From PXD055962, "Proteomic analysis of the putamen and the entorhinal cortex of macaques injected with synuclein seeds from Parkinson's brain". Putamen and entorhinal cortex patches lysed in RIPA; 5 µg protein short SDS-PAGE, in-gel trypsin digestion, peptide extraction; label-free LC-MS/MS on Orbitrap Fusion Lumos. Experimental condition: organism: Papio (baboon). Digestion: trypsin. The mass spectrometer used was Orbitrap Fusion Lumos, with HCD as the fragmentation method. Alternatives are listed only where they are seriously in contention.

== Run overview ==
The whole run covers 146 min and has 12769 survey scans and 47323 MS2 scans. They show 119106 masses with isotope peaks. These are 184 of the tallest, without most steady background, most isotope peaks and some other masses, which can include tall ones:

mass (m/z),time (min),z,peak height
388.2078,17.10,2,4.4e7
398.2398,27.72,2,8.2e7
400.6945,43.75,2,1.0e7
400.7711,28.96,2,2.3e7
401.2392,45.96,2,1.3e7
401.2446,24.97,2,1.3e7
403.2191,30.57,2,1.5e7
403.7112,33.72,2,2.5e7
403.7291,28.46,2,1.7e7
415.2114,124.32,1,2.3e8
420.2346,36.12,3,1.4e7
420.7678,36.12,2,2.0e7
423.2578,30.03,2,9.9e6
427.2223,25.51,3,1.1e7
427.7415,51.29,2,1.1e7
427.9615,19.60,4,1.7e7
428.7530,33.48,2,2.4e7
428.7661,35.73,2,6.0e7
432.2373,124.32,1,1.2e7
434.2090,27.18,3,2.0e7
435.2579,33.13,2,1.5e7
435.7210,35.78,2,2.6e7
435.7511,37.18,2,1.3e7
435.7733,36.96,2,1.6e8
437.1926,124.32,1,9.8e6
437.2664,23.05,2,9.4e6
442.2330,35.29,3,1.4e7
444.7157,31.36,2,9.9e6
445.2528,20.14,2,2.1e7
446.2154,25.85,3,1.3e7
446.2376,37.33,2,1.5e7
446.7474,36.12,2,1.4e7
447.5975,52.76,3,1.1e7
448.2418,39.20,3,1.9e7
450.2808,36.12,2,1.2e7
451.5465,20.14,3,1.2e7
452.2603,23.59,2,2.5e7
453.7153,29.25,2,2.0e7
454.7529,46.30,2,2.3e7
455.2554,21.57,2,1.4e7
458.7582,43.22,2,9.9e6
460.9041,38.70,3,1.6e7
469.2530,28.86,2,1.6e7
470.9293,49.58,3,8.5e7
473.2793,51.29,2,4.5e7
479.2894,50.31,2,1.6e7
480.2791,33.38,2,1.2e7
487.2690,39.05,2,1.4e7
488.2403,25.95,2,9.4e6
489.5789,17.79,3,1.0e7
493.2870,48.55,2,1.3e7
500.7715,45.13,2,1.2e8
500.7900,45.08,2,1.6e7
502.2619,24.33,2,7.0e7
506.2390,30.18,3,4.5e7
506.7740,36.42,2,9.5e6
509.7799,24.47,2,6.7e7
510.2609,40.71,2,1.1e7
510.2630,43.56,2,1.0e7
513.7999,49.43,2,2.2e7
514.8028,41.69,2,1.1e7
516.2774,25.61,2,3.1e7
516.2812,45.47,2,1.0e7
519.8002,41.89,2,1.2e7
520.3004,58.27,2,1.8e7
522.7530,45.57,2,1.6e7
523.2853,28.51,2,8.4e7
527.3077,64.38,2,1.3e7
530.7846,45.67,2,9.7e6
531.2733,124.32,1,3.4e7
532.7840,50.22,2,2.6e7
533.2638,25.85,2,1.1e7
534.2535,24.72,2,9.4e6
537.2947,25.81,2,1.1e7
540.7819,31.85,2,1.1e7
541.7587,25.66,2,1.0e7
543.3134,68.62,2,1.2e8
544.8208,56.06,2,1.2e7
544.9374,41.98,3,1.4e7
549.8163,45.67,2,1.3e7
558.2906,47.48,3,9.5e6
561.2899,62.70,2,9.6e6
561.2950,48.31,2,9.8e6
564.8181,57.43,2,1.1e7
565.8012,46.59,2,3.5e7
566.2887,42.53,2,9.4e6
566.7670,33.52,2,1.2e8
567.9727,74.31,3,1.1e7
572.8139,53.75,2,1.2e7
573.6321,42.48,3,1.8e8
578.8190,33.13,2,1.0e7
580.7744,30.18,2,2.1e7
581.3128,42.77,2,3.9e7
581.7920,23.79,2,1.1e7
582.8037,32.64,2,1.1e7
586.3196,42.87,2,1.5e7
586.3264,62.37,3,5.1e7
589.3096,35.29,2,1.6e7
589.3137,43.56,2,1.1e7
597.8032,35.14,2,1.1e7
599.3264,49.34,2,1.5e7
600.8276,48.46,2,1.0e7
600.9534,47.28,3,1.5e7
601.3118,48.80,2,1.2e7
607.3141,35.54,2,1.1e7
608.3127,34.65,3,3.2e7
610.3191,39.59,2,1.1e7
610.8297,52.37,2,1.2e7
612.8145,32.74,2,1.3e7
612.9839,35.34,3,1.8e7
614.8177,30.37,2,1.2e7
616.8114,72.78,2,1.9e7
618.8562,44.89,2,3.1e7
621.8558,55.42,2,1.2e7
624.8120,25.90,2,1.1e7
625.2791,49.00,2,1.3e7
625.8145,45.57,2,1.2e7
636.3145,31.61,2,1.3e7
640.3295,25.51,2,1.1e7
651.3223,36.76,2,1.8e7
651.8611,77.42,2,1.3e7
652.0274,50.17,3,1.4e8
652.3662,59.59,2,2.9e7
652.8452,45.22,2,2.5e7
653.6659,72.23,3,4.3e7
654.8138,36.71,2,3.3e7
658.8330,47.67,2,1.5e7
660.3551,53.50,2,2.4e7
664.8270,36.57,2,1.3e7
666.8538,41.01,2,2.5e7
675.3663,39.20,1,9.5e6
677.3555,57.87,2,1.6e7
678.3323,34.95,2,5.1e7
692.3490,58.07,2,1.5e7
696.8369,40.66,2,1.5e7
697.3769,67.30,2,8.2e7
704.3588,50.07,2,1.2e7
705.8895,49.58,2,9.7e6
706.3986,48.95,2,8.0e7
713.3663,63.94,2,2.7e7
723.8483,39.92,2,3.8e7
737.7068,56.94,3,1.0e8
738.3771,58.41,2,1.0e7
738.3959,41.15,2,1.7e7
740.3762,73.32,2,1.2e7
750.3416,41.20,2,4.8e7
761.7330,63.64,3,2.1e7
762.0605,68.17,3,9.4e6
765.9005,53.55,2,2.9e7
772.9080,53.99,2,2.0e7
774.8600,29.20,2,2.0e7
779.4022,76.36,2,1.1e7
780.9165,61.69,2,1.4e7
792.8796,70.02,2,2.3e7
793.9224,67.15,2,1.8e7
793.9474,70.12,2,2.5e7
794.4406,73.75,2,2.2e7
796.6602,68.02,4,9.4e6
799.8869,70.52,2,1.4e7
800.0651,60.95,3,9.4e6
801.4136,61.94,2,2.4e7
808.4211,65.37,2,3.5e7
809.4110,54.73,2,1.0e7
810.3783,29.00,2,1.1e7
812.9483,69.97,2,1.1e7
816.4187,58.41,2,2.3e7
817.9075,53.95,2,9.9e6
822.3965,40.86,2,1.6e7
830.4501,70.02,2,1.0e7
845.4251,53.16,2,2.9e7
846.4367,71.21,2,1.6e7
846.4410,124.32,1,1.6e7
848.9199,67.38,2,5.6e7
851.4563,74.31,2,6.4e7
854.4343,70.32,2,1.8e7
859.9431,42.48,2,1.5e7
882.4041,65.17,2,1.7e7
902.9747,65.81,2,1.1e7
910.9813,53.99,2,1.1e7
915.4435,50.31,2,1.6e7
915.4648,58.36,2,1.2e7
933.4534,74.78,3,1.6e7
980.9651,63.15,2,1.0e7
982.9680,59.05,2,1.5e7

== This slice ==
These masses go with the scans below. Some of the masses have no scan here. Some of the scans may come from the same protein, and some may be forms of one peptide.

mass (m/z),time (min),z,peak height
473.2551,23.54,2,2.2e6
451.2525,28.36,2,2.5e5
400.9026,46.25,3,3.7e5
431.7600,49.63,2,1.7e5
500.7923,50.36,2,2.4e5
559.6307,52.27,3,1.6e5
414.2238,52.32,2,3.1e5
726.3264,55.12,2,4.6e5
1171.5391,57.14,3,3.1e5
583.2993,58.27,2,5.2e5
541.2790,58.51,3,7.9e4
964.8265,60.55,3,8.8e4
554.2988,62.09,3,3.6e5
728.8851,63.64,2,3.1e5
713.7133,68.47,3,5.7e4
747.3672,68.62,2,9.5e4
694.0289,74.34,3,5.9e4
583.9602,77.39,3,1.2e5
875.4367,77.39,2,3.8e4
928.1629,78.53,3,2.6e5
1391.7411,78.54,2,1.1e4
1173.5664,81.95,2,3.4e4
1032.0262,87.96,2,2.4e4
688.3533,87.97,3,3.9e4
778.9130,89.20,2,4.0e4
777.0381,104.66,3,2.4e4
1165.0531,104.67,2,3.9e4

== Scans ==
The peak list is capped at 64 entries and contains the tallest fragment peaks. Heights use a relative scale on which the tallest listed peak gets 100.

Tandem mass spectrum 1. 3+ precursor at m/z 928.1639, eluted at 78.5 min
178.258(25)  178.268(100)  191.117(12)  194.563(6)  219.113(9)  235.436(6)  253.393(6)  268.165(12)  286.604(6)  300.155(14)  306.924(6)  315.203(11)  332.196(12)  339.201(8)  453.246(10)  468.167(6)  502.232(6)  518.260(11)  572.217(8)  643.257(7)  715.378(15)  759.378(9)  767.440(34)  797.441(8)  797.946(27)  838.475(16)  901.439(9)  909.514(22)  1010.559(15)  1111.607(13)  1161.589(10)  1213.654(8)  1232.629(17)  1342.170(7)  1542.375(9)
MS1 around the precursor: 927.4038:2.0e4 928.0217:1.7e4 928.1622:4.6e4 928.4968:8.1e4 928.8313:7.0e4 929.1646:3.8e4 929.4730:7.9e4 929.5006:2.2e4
Fragment assignments: 315.203 y3; 767.440 y9; 838.475 y10; 909.514 y11; 1010.559 y12; 1111.607 y13; 219.113 b2; 332.196 b3; 518.260 b5; 1161.589 b12; 1232.629 b13; 191.117 a2; 268.165 int. APV; 300.155 int. LAD; 339.201 int. AAPV; 453.246 int. PAAAAA
Best match: AFLADPSAFVAAAPVAATTTAAPAAAAAPAK
Est. probability: 90%
Alternative assignments: -
Protein: 60S acidic ribosomal protein P0 (RPLP0, A0A2I3MMC5, Papio anubis)

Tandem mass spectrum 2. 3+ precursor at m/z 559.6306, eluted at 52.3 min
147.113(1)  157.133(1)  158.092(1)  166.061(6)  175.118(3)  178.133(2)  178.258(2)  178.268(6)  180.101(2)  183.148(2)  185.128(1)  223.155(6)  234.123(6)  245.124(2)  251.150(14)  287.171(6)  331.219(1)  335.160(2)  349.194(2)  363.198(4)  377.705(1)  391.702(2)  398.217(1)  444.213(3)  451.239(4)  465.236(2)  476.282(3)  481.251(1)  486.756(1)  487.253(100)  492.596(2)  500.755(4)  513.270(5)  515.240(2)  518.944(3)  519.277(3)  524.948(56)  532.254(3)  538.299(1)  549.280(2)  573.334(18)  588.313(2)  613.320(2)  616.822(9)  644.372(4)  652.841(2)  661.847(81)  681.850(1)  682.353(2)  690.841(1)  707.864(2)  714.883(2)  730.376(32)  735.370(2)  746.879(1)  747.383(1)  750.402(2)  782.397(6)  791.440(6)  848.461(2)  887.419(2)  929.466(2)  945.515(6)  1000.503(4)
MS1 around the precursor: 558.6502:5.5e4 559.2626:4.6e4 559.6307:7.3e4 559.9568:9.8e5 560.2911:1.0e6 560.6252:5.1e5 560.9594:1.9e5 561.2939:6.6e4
Fragment assignments: 175.118 y1; 331.219 y2; 616.822 y10++; 746.879 y12++; 782.397 y13++; 185.128 b2; 158.092 y1-NH3; 714.883 y12-CH4SO++; 750.402 y13-CH4SO++; 157.133 a2; 538.299 p-CH4SO+++; 747.383 y12++ 13C
Best match: IALM(+15.99)PLFQAETDRR
Est. probability: 90%
Alternative assignments: -
Protein: NADH dehydrogenase [ubiquinone] 1 alpha subcomplex subunit 13 (NDUFA13, A0A0A0MWK0, Papio anubis)

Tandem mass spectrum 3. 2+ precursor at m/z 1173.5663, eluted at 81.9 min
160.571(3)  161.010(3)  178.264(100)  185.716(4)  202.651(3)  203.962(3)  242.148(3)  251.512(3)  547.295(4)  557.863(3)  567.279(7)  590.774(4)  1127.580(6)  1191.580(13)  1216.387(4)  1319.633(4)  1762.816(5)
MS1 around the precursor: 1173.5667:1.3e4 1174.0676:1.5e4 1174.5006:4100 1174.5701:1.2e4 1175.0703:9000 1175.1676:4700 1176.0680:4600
Fragment assignments: 547.295 y5; 1191.580 y11; 1762.816 y16; 242.148 b2; 1127.580 y11-CH4SO; 567.279 b5-NH3
Best match: QLENVLDDLDPESAM(+15.99)LPAGFR
Est. probability: 60%
Alternative assignments: -
Protein: Tropomodulin 2 (TMOD2, A0A096NM39, Papio anubis), if the peptide is right

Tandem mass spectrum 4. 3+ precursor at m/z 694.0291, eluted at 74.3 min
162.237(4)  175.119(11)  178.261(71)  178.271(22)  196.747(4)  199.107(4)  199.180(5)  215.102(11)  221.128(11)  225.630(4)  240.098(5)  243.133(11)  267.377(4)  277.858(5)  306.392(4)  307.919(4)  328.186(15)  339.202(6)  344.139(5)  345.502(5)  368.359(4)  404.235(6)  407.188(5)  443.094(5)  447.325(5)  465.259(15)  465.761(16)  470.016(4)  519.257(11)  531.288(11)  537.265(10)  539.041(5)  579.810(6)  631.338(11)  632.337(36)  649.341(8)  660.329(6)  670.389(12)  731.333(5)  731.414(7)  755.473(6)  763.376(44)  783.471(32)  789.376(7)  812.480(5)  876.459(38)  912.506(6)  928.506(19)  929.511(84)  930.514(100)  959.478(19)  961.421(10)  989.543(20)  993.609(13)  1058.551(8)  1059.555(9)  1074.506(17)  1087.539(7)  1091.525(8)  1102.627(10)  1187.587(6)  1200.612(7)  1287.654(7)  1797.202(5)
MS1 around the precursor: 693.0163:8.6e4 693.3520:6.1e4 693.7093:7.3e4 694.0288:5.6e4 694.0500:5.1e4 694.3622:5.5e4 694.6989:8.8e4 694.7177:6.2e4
Fragment assignments: 175.119 y1; 531.288 y4; 632.337 y5; 763.376 y6; 876.459 y7; 989.543 y8; 1102.627 y9; 1091.525 b9; 240.098 b2-NH3; 961.421 b8-NH3; 1074.506 b9-NH3; 537.265 b9-H2O++; 1187.587 b10-NH3
Best match: QQSDLDKYIILMTLQDR
Est. probability: 90%
Alternative assignments: -
Protein: Malic enzyme (ME3, A0A096MYA2, Papio anubis)

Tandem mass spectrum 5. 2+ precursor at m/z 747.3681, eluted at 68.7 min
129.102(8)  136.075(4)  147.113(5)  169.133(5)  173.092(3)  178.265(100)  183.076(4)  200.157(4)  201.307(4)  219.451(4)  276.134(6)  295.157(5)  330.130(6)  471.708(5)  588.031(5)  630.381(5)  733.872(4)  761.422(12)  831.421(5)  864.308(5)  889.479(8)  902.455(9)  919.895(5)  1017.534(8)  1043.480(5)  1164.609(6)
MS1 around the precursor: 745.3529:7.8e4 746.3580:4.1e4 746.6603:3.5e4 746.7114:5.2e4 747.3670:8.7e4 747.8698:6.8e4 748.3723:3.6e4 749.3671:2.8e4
Fragment assignments: 147.113 y1; 630.381 y5; 761.422 y6; 889.479 y7; 1017.534 y8; 1164.609 y9; 330.130 b3; 129.102 y1-H2O; 183.076 b2-H2O; 173.092 a2
Best match: EAEFQQMLEQLK
Est. probability: 80%
Alternative assignments: EAEFQQMIEQLK (15%)
Mass alone cannot separate the I and L versions.
Protein: Sodium channel protein (SCN2A, A0A096MV77, Papio anubis)

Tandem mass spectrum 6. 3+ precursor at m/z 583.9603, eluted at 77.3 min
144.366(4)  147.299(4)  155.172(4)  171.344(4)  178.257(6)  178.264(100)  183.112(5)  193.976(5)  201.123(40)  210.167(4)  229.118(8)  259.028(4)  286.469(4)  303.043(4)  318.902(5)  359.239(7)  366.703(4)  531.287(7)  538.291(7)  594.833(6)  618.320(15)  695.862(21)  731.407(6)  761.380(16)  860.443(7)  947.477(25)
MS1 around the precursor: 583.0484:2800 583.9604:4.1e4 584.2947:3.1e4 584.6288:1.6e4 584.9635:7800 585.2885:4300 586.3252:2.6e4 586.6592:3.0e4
Fragment assignments: 359.239 y3; 531.287 y5; 618.320 y6; 731.407 y7; 860.443 y8; 947.477 y9; 538.291 y10++; 594.833 y11++; 695.862 y13++; 761.380 y14++; 229.118 b2; 201.123 a2
Best match: DLMSDLKSEISGDLAR
Est. probability: 99%
Alternative assignments: -
Protein: Annexin (ANXA6, A0A2I3LXD9, Papio anubis)

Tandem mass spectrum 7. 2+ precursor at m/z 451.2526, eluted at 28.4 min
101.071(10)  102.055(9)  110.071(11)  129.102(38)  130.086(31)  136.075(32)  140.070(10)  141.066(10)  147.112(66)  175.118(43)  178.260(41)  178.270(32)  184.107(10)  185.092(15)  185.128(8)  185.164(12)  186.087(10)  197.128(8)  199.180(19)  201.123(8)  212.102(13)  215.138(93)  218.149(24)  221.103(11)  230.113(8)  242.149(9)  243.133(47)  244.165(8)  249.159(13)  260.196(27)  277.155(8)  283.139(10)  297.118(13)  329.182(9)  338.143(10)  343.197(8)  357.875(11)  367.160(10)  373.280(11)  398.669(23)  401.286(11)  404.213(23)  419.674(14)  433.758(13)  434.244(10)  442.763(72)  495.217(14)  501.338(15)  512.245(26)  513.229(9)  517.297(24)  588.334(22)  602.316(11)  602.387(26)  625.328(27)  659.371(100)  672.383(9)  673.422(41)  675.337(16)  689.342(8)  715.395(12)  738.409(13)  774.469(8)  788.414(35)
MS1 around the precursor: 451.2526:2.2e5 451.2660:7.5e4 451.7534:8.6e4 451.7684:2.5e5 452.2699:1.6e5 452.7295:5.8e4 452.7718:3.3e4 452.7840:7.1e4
Fragment assignments: 147.112 y1; 218.149 y2; 404.213 y4; 517.297 y5; 588.334 y6; 659.371 y7; 788.414 y8; 243.133 b2; 129.102 y1-H2O; 130.086 y1-NH3; 201.123 y2-NH3; 329.182 y3-H2O; 215.138 a2; 242.149 int. ALG; 102.055 Imm-E
Best match: LEAALGEAK
Est. probability: 99%
Alternative assignments: -
Protein: Prelamin-A/C (LMNA, A0A096MQV4, Papio anubis)

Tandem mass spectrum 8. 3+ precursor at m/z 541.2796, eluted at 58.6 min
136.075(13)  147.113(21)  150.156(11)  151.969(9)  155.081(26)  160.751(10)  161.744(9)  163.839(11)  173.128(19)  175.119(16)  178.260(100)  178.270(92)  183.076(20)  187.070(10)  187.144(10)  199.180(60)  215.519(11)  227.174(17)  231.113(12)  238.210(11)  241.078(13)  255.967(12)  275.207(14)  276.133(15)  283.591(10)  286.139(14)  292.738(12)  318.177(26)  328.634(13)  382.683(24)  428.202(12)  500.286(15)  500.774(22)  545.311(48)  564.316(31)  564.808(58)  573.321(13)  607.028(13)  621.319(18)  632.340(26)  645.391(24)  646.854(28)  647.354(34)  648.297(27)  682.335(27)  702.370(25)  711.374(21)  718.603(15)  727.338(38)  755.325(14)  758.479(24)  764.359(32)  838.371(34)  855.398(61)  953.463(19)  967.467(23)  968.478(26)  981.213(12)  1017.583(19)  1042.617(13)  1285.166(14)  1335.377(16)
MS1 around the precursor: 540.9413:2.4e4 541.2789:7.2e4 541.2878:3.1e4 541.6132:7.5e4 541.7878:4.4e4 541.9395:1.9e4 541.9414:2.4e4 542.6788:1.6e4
Fragment assignments: 147.113 y1; 275.207 y2; 645.391 y5; 758.479 y6; 1017.583 y8; 573.321 y9++; 646.854 y10++; 711.374 y11++; 500.286 y8-H2O++; 500.774 y8-NH3++; 564.316 y9-H2O++; 564.808 y9-NH3++; 702.370 y11-H2O++; 183.076 b2-H2O; 647.354 y10++ 13C
Best match: EAEFQQMLEQLKK
Est. probability: 80%
Alternative assignments: EAEFQQMIEQLKK (15%)
Mass alone cannot separate the I and L versions.
Protein: Sodium channel protein (SCN2A, A0A096MV77, Papio anubis)

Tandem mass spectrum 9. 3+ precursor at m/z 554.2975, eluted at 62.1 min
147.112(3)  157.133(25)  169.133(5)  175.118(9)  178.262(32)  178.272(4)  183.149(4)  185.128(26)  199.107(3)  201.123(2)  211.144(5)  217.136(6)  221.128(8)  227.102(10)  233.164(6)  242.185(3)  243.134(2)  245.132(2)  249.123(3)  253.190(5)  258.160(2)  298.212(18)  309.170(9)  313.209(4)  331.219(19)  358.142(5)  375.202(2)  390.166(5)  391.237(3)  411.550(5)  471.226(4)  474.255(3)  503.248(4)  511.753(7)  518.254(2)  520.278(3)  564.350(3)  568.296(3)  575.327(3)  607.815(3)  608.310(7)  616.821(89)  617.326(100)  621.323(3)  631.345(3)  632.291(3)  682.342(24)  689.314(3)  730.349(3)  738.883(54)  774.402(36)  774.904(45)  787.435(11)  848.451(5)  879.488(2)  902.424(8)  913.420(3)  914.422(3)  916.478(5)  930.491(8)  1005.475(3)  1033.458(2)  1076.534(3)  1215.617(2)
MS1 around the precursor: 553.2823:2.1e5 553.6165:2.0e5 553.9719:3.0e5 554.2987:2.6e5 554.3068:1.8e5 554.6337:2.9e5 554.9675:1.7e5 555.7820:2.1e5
Relative to scan 2, this peptide measures about 16.00 Da lighter. Shared peaks include that scan's b2, y1, y2 and y10++. Shifted by that mass, divided by the ion's charge: scan 2's y12++ to 738.883, y13++ to 774.402.
Fragment assignments: 175.118 y1; 331.219 y2; 511.753 y8++; 568.296 y9++; 616.821 y10++; 682.342 y11++; 738.883 y12++; 774.402 y13++; 185.128 b2; 298.212 b3; 313.209 y2-H2O; 730.349 y6-NH3; 1005.475 y8-NH3; 1215.617 y10-NH3; 607.815 y10-H2O++; 608.310 y10-NH3++; 157.133 a2; 183.149 int. PL-CO; 211.144 int. PL; 217.136 int. LM-CO; 245.132 int. LM; 617.326 y10++ 13C; 774.904 y13++ 13C
Best match: IALMPLFQAETDRR
Est. probability: 99%
Alternative assignments: -
Protein: NADH dehydrogenase [ubiquinone] 1 alpha subcomplex subunit 13 (NDUFA13, A0A0A0MWK0, Papio anubis)
Probably co-isolated: LKPEYLEGLPEMLK/3 at m/z 553.97, with 147.112 y1; 242.185 b2; 391.237 y3; 520.278 y4; 631.345 b5; 787.435 y7; 916.478 y8; 930.491 b8

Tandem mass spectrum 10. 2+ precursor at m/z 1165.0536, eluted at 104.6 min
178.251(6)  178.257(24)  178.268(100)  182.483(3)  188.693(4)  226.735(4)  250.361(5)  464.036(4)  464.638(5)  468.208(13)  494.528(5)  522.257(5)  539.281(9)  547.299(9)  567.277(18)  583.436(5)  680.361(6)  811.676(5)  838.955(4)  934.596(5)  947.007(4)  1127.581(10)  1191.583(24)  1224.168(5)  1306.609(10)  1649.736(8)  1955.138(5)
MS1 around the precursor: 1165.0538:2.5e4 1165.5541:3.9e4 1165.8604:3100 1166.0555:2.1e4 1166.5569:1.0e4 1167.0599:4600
Fragment assignments: 547.299 y5; 1191.583 y11; 1306.609 y12; 1649.736 y15; 468.208 b4; 567.277 b5; 680.361 b6; 1127.581 y11-CH4SO; 539.281 a5
Best match: (-17.03)-QLENVLDDLDPESAM(+15.99)LPAGFR
Est. probability: 90%
Alternative assignments: -
Protein: Tropomodulin 2 (TMOD2, A0A096NM39, Papio anubis)

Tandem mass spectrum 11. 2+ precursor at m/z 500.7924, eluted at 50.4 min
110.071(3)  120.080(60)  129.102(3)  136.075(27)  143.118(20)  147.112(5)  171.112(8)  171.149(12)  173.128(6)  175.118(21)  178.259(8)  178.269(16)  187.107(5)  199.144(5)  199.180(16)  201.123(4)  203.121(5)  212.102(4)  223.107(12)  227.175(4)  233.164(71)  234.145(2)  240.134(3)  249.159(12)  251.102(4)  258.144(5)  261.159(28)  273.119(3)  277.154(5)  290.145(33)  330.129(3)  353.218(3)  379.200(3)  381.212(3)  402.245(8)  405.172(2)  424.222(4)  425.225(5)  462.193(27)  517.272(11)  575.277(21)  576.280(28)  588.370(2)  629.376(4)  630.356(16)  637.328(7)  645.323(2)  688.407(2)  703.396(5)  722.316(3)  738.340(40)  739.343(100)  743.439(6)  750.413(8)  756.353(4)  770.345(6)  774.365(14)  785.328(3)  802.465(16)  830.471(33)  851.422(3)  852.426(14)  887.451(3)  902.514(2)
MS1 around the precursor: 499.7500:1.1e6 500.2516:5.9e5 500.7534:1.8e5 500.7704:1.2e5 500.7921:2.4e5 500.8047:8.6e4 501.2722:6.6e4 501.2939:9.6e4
Fragment assignments: 175.118 y1; 402.245 y4; 517.272 y5; 630.356 y6; 743.439 y7; 830.471 y8; 171.112 b2; 258.144 b3; 240.134 b3-H2O; 353.218 b4-H2O; 143.118 a2
Best match: AVSLLDGGLR
Est. probability: 99%
Alternative assignments: -
Protein: Sulfurtransferase (MPST, A0A096NJU6, Papio anubis)
Probably co-isolated: FLYLGDDR/2 at m/z 499.75, with 261.159 b2; 290.145 y2; 405.172 y3; 424.222 b3; 462.193 y4; 575.277 y5; 738.340 y6; 851.422 y7

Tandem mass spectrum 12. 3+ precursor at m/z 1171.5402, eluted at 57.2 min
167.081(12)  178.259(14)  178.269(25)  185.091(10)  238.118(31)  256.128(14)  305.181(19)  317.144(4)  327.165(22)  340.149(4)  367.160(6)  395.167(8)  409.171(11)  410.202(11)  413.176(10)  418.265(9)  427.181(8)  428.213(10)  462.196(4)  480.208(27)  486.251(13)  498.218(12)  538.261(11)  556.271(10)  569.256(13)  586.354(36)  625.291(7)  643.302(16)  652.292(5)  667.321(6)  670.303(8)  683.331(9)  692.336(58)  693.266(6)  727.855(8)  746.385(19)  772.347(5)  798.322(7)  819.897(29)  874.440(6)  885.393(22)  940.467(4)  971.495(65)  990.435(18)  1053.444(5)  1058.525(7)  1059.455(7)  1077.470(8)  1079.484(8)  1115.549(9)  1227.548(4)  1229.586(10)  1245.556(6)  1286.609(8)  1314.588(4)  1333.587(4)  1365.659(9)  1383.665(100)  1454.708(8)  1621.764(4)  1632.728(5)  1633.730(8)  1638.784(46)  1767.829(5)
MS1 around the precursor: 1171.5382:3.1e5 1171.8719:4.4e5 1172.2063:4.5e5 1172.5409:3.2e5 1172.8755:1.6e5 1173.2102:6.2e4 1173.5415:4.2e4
Fragment assignments: 305.181 y3; 418.265 y4; 586.354 y6; 746.385 y7; 874.440 y9; 971.495 y10; 486.251 y10++; 1058.525 y11; 1115.549 y12; 1229.586 y14; 1286.609 y15; 1383.665 y16; 692.336 y16++; 1454.708 y17; 727.855 y17++; 1638.784 y19; 819.897 y19++; 1767.829 y20; 340.149 b3; 427.181 b4; 498.218 b5; 569.256 b6; 670.303 b7; 885.393 b9; 1365.659 y16-H2O; 683.331 y16-H2O++; 1621.764 y19-NH3; 409.171 b4-H2O; 480.208 b5-H2O; 652.292 b7-H2O; 167.081 int. PS-H2O; 185.091 int. PS; 238.118 int. PSA-H2O; 256.128 int. PSA; 317.144 int. TQS; 327.165 int. PSAA; 410.202 int. PSAPG; 413.176 int. PGGGGS; 428.213 int. PSAAT; 556.271 int. PSAATQ
Best match: (+42.01)-AEPSAATQSPSISSSSSGAEPSAPGGGGSPGAC(+57.02)PALGTK
Est. probability: 99%
Alternative assignments: -
Protein: Reticulon (RTN3, A0A2I3LIZ9, Papio anubis)

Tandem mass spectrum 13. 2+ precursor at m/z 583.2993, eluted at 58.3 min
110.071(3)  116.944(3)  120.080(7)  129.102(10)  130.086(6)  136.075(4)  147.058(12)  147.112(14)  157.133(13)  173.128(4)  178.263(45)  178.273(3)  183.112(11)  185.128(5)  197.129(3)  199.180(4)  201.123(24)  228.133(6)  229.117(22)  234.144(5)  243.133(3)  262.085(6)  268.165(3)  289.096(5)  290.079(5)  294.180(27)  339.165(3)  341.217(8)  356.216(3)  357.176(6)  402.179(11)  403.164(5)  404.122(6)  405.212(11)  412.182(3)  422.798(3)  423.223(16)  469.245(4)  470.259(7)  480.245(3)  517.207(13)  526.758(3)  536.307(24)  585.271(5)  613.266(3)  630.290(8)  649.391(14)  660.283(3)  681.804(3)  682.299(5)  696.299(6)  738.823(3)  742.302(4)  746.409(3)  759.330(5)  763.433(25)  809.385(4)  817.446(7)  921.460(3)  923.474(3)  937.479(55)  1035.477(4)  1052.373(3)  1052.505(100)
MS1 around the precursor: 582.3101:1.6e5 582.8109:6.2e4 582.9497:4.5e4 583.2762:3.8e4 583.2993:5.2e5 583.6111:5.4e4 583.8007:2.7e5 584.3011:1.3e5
Fragment assignments: 147.112 y1; 294.180 y2; 423.223 y3; 536.307 y4; 649.391 y5; 763.433 y6; 937.479 y7; 469.245 y7++; 1052.505 y8; 526.758 y8++; 229.117 b2; 403.164 b3; 517.207 b4; 630.290 b5; 129.102 y1-H2O; 130.086 y1-NH3; 405.212 y3-H2O; 746.409 y6-NH3; 1035.477 y8-NH3; 613.266 b5-NH3; 201.123 a2; 228.133 int. NL; 243.133 int. LE; 262.085 int. DC(+71.04)-CO; 289.096 int. C(+71.04)N; 290.079 int. DC(+71.04); 341.217 int. NLL; 356.216 int. LLE; 402.179 int. C(+71.04)NL; 404.122 int. DC(+71.04)N; 470.259 int. NLLE; 120.080 Imm-F
Best match: IDC(+71.04)NLLEFK
Est. probability: 90%
Alternative assignments: -
Protein: V-type proton ATPase subunit C (ATP6V1C1, A0A096N107, Papio anubis)

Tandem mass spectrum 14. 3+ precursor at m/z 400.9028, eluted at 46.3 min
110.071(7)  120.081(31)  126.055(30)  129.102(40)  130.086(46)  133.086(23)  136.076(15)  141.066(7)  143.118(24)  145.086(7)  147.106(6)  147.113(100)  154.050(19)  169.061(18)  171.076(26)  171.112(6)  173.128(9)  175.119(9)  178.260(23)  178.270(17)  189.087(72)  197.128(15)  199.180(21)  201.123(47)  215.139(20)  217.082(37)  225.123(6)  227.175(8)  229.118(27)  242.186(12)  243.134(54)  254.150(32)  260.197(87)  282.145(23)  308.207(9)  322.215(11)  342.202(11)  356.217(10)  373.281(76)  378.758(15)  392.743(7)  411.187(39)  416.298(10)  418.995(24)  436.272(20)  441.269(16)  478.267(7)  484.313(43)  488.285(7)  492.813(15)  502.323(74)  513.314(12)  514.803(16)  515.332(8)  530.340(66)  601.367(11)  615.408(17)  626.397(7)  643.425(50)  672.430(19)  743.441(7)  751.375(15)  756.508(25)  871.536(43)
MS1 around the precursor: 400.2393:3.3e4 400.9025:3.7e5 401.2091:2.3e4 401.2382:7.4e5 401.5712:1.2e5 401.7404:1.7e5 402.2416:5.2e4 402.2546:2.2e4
Fragment assignments: 147.113 y1; 416.298 y3; 530.340 y4; 643.425 y5; 322.215 y5++; 756.508 y6; 378.758 y6++; 871.536 y7; 436.272 y7++; 492.813 y8++; 217.082 b2; 129.102 y1-H2O; 130.086 y1-NH3; 513.314 y4-NH3; 626.397 y5-NH3; 189.087 a2; 342.202 int. IDL
Best match: SEIDLLNIRK
Est. probability: 98%
Alternative assignments: -
Protein: Annexin (ANXA5, A0A096NA81, Papio anubis)

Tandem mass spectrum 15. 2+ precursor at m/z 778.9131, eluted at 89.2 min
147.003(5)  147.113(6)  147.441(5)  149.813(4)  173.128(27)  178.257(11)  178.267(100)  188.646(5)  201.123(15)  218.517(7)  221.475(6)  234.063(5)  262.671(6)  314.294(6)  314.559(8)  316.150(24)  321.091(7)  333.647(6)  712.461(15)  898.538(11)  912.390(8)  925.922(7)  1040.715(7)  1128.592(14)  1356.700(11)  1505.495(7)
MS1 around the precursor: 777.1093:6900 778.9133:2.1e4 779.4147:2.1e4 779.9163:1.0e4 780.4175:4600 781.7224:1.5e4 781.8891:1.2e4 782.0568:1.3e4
Fragment assignments: 147.113 y1; 712.461 y6; 898.538 y7; 1128.592 y9; 1356.700 y11; 201.123 b2; 316.150 b3; 173.128 a2
Best match: SLDLDDWPIELIK
Est. probability: 99%
Alternative assignments: -
Protein: ArfGAP with GTPase domain, ankyrin repeat and PH domain 1 (AGAP1, A0A8I5NV41, Papio anubis)

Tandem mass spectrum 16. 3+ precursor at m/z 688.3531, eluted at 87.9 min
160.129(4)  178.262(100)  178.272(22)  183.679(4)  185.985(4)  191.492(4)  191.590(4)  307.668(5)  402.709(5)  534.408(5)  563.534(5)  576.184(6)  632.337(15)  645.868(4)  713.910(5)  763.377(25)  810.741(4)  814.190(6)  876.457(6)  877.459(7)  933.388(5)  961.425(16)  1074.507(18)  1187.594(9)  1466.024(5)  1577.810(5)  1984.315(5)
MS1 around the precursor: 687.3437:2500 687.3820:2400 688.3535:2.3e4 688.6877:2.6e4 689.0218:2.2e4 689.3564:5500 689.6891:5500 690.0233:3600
Relative to scan 4, the neutral mass is about 17.03 Da lighter. Recurring here: scan 4's y5, y6 and y7. Shifted by that mass: that scan's b9 to 1074.507.
Fragment assignments: 632.337 y5; 763.377 y6; 876.457 y7; 961.425 b8; 1074.507 b9; 1187.594 b10; 307.668 y5-H2O++; 877.459 y7 13C
Best match: (-17.03)-QQSDLDKYIILMTLQDR
Est. probability: 90%
Alternative assignments: -
Protein: Malic enzyme (ME3, A0A096MYA2, Papio anubis)

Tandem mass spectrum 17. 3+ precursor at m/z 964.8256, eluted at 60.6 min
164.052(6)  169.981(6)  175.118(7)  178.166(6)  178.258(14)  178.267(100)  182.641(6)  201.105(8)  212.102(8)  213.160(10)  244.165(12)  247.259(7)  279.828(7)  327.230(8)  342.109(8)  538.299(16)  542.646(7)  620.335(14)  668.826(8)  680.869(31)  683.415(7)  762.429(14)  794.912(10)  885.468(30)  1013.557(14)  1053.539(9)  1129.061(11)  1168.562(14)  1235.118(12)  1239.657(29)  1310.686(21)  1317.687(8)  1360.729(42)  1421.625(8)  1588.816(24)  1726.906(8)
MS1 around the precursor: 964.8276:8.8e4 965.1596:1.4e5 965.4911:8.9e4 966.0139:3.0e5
Fragment assignments: 244.165 y2; 885.468 y8; 1013.557 y9; 1239.657 y11; 620.335 y11++; 1310.686 y12; 1235.118 y22++; 538.299 b5; 1053.539 b9; 1168.562 b10
Best match: VPNINVC(+57.02)LE(+14.02)DVSEVAPEKPVTTENPK
Est. probability: 25%
Alternative assignments: VPNINVC(+57.02)LED(+14.02)VSEVAPEKPVTTENPK (5%)
The doubt is over which residue is modified.
Protein: Reticulon (RTN3, A0A2I3LIZ9, Papio anubis), if the peptide is right

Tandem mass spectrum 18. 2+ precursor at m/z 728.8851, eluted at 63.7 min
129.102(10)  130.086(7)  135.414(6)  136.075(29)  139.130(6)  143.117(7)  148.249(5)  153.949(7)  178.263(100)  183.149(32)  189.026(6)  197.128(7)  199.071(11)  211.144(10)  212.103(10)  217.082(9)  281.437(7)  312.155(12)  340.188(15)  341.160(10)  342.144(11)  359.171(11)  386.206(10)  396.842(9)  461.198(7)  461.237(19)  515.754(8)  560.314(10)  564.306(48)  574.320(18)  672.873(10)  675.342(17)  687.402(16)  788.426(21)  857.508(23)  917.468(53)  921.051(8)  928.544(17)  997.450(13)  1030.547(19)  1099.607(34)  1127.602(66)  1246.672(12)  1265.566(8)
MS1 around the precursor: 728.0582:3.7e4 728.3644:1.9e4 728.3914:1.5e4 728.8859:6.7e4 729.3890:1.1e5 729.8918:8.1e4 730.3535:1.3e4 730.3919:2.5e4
Fragment assignments: 560.314 y5; 675.342 y6; 788.426 y7; 917.468 y8; 1030.547 y9; 1127.602 y10; 564.306 y10++; 217.082 b2; 386.206 y7-NH3++; 199.071 b2-H2O; 312.155 b3-H2O; 340.188 int. PIE
Best match: ESLPIEIDQLSGR
Est. probability: 99%
Alternative assignments: -
Protein: Oxidation resistance protein 1 (OXR1, A0A2I3N8P9, Papio anubis)
Probably co-isolated: NPFGNAGLLLGEAGK/2 at m/z 729.39, with 212.103 b2; 359.171 b3; 461.237 y5; 574.320 y6; 687.402 y7; 857.508 y9; 928.544 y10; 1099.607 y12; 1246.672 y13

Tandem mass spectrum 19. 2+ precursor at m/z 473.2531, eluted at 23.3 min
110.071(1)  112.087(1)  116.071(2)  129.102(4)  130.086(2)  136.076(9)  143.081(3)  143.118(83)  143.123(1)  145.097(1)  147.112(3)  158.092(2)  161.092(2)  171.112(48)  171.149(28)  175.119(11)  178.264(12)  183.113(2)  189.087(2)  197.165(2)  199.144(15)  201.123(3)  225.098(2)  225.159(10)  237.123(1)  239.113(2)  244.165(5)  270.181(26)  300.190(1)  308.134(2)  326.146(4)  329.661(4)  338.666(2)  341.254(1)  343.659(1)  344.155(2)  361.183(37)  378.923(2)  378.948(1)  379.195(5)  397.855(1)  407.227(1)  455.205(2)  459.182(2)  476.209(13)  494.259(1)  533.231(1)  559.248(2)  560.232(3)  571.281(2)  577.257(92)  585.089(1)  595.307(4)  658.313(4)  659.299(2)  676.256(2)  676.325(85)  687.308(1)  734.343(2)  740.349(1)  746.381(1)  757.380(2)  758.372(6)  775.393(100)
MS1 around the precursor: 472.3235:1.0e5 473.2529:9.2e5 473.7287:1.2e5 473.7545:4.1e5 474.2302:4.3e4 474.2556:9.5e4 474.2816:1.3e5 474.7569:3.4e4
Fragment assignments: 175.119 y1; 361.183 y3; 476.209 y4; 577.257 y5; 676.325 y6; 338.666 y6++; 775.393 y7; 171.112 b2; 270.181 b3; 158.092 y1-NH3; 344.155 y3-NH3; 459.182 y4-NH3; 559.248 y5-H2O; 560.232 y5-NH3; 658.313 y6-H2O; 659.299 y6-NH3; 329.661 y6-H2O++; 757.380 y7-H2O; 758.372 y7-NH3; 379.195 y7-H2O++; 143.118 a2; 171.149 int. VV-CO; 183.113 int. VT-H2O; 199.144 int. VV; 201.123 int. VT; 300.190 int. VVT; 112.087 Imm-R-NH3
Best match: AVVVTDGER
Est. probability: 99%
Alternative assignments: -
Protein: Malic enzyme (ME3, A0A096MYA2, Papio anubis)

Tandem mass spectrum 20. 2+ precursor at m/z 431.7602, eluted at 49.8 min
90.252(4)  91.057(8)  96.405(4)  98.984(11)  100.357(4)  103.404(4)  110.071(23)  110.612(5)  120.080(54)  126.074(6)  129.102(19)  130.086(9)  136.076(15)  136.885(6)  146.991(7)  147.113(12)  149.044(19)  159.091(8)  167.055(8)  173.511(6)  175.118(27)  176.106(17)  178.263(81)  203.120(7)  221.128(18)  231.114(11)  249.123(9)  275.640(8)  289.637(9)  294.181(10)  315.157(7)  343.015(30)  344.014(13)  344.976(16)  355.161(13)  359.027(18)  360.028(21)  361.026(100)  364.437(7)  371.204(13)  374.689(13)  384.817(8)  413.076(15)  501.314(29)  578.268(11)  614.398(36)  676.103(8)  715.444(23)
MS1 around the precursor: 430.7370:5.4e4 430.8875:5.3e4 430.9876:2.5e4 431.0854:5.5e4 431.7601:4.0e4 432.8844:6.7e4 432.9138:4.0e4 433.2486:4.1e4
Fragment assignments: 175.118 y1; 501.314 y4; 614.398 y5; 715.444 y6; 249.123 b2; 371.204 y3-NH3; 231.114 b2-H2O; 221.128 a2; 120.080 Imm-F
Best match: FTILNVR
Est. probability: 75%
Alternative assignments: -
Protein: Tyrosine-protein phosphatase non-receptor type 9 (PTPN9, A0A2I3N459, Papio anubis), if the peptide is right

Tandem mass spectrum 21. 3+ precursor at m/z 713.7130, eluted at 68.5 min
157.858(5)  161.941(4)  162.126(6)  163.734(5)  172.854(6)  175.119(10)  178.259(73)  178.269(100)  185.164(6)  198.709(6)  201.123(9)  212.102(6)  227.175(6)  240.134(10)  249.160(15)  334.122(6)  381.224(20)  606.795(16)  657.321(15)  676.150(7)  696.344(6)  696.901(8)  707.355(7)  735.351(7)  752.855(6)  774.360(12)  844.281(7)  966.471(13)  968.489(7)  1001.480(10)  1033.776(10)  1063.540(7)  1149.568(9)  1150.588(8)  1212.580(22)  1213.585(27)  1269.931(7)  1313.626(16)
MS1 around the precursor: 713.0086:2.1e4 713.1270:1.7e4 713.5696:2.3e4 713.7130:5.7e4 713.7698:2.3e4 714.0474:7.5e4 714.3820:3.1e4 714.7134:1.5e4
Fragment assignments: 381.224 y3; 774.360 y6; 1001.480 y8; 1212.580 y10; 606.795 y10++; 1313.626 y11; 657.321 y11++; 240.134 b3-H2O; 1213.585 y10 13C
Best match: GTVSGVLLVTPNNIMFDPHK
Est. probability: 90%
Alternative assignments: -
Protein: Oxidation resistance protein 1 (OXR1, A0A2I3N8P9, Papio anubis)

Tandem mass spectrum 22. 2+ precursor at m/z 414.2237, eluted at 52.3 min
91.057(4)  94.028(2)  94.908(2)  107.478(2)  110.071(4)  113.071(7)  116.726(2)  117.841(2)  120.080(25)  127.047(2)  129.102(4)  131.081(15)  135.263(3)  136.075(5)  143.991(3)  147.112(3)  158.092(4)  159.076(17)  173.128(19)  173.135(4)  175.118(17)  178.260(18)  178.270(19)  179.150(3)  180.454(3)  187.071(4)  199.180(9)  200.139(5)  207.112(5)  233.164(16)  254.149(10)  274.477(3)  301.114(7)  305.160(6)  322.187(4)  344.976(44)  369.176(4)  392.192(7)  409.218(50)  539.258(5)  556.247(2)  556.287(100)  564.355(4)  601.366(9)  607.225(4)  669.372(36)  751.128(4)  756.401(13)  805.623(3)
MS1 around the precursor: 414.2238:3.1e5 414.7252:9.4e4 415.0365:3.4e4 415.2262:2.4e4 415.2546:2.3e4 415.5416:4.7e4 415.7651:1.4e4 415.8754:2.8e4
Fragment assignments: 175.118 y1; 322.187 y2; 409.218 y3; 556.287 y4; 669.372 y5; 756.401 y6; 159.076 b2; 158.092 y1-NH3; 305.160 y2-NH3; 392.192 y3-NH3; 539.258 y4-NH3; 254.149 b3-H2O; 131.081 a2; 120.080 Imm-F
Best match: ASLFSFR
Est. probability: 98%
Alternative assignments: -
Protein: Sodium channel protein (SCN2A, A0A096MV77, Papio anubis)

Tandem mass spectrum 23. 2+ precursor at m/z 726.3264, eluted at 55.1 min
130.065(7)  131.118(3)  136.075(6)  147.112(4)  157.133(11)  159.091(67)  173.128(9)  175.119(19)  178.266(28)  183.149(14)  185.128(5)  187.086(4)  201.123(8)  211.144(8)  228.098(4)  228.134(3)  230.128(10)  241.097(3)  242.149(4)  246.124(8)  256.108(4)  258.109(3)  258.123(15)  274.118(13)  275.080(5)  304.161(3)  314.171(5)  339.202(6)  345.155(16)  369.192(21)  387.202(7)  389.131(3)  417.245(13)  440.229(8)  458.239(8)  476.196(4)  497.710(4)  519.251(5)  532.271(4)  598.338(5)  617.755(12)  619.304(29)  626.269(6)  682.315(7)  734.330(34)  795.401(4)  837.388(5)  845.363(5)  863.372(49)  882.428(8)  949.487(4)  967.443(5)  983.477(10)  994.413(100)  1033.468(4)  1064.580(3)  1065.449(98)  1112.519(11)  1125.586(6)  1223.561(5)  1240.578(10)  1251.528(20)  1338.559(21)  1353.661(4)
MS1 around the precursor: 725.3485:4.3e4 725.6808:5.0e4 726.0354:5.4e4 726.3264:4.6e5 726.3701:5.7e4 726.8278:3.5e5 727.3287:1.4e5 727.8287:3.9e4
Fragment assignments: 175.119 y1; 304.161 y2; 417.245 y3; 532.271 y4; 619.304 y5; 734.330 y6; 863.372 y7; 994.413 y8; 497.710 y8++; 1065.449 y9; 1251.528 y10; 626.269 y10++; 1338.559 y11; 201.123 b2; 387.202 b3; 458.239 b4; 845.363 y7-H2O; 617.755 y10-NH3++; 369.192 b3-H2O; 440.229 b4-H2O; 173.128 a2; 230.128 int. WA-CO; 246.124 int. SW-CO; 256.108 int. SW-H2O; 258.123 int. WA; 274.118 int. SW; 345.155 int. SWA; 476.196 int. SWAM; 159.091 Imm-W
Best match: ISWAMEDSDLER
Est. probability: 99%
Alternative assignments: -
Protein: Phytanoyl-CoA hydroxylase-interacting protein (PHYHIP, A0A096N2V5, Papio anubis)

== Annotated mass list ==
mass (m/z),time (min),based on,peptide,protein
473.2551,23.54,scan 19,AVVVTDGER,ME3
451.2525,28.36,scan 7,LEAALGEAK,LMNA
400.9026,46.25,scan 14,SEIDLLNIRK,ANXA5
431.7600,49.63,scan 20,FTILNVR (uncertain),"PTPN9, if the peptide is right"
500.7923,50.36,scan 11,AVSLLDGGLR,MPST
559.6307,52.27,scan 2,IALM(+15.99)PLFQAETDRR,NDUFA13
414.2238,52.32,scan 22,ASLFSFR,SCN2A
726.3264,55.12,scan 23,ISWAMEDSDLER,PHYHIP
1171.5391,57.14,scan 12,(+42.01)-AEPSAATQSPSISSSSSGAEPSAPGGGGSPGAC(+57.02)PALGTK,RTN3
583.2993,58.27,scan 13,IDC(+71.04)NLLEFK,ATP6V1C1
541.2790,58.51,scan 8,EAEFQQMLEQLKK (I or L uncertain),SCN2A
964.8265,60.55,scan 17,VPNINVC(+57.02)LE(+14.02)DVSEVAPEKPVTTENPK (only a guess),"RTN3, if the peptide is right"
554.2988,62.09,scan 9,IALMPLFQAETDRR,NDUFA13
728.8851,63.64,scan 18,ESLPIEIDQLSGR,OXR1
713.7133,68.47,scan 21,GTVSGVLLVTPNNIMFDPHK,OXR1
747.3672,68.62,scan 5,EAEFQQMLEQLK (I or L uncertain),SCN2A
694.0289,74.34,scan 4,QQSDLDKYIILMTLQDR,ME3
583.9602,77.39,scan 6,DLMSDLKSEISGDLAR,ANXA6
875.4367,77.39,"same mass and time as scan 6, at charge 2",DLMSDLKSEISGDLAR,ANXA6
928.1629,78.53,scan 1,AFLADPSAFVAAAPVAATTTAAPAAAAAPAK,RPLP0
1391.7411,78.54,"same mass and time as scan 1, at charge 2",AFLADPSAFVAAAPVAATTTAAPAAAAAPAK,RPLP0
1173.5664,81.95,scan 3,QLENVLDDLDPESAM(+15.99)LPAGFR (uncertain),"TMOD2, if the peptide is right"
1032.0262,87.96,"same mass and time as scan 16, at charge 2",(-17.03)-QQSDLDKYIILMTLQDR,ME3
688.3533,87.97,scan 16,(-17.03)-QQSDLDKYIILMTLQDR,ME3
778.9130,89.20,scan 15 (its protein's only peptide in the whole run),SLDLDDWPIELIK,AGAP1 (rests on one peptide)
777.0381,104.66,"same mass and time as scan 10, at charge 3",(-17.03)-QLENVLDDLDPESAM(+15.99)LPAGFR,TMOD2
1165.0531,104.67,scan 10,(-17.03)-QLENVLDDLDPESAM(+15.99)LPAGFR,TMOD2

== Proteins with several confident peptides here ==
- Scans 4, 16 and 19: 2 peptides of Malic enzyme (ME3, A0A096MYA2, Papio anubis). These scans cover residues 100-116 and 219-227 of its 641 residues.
- Scans 5, 8 and 22: 3 peptides of Sodium channel protein (SCN2A, A0A096MV77, Papio anubis). These scans cover residues 443-455 and 575-581 of its 2005 residues.
- Scans 18 and 21: 2 peptides of Oxidation resistance protein 1 (OXR1, A0A2I3N8P9, Papio anubis). These scans cover residues 226-245 and 283-295 of its 873 residues.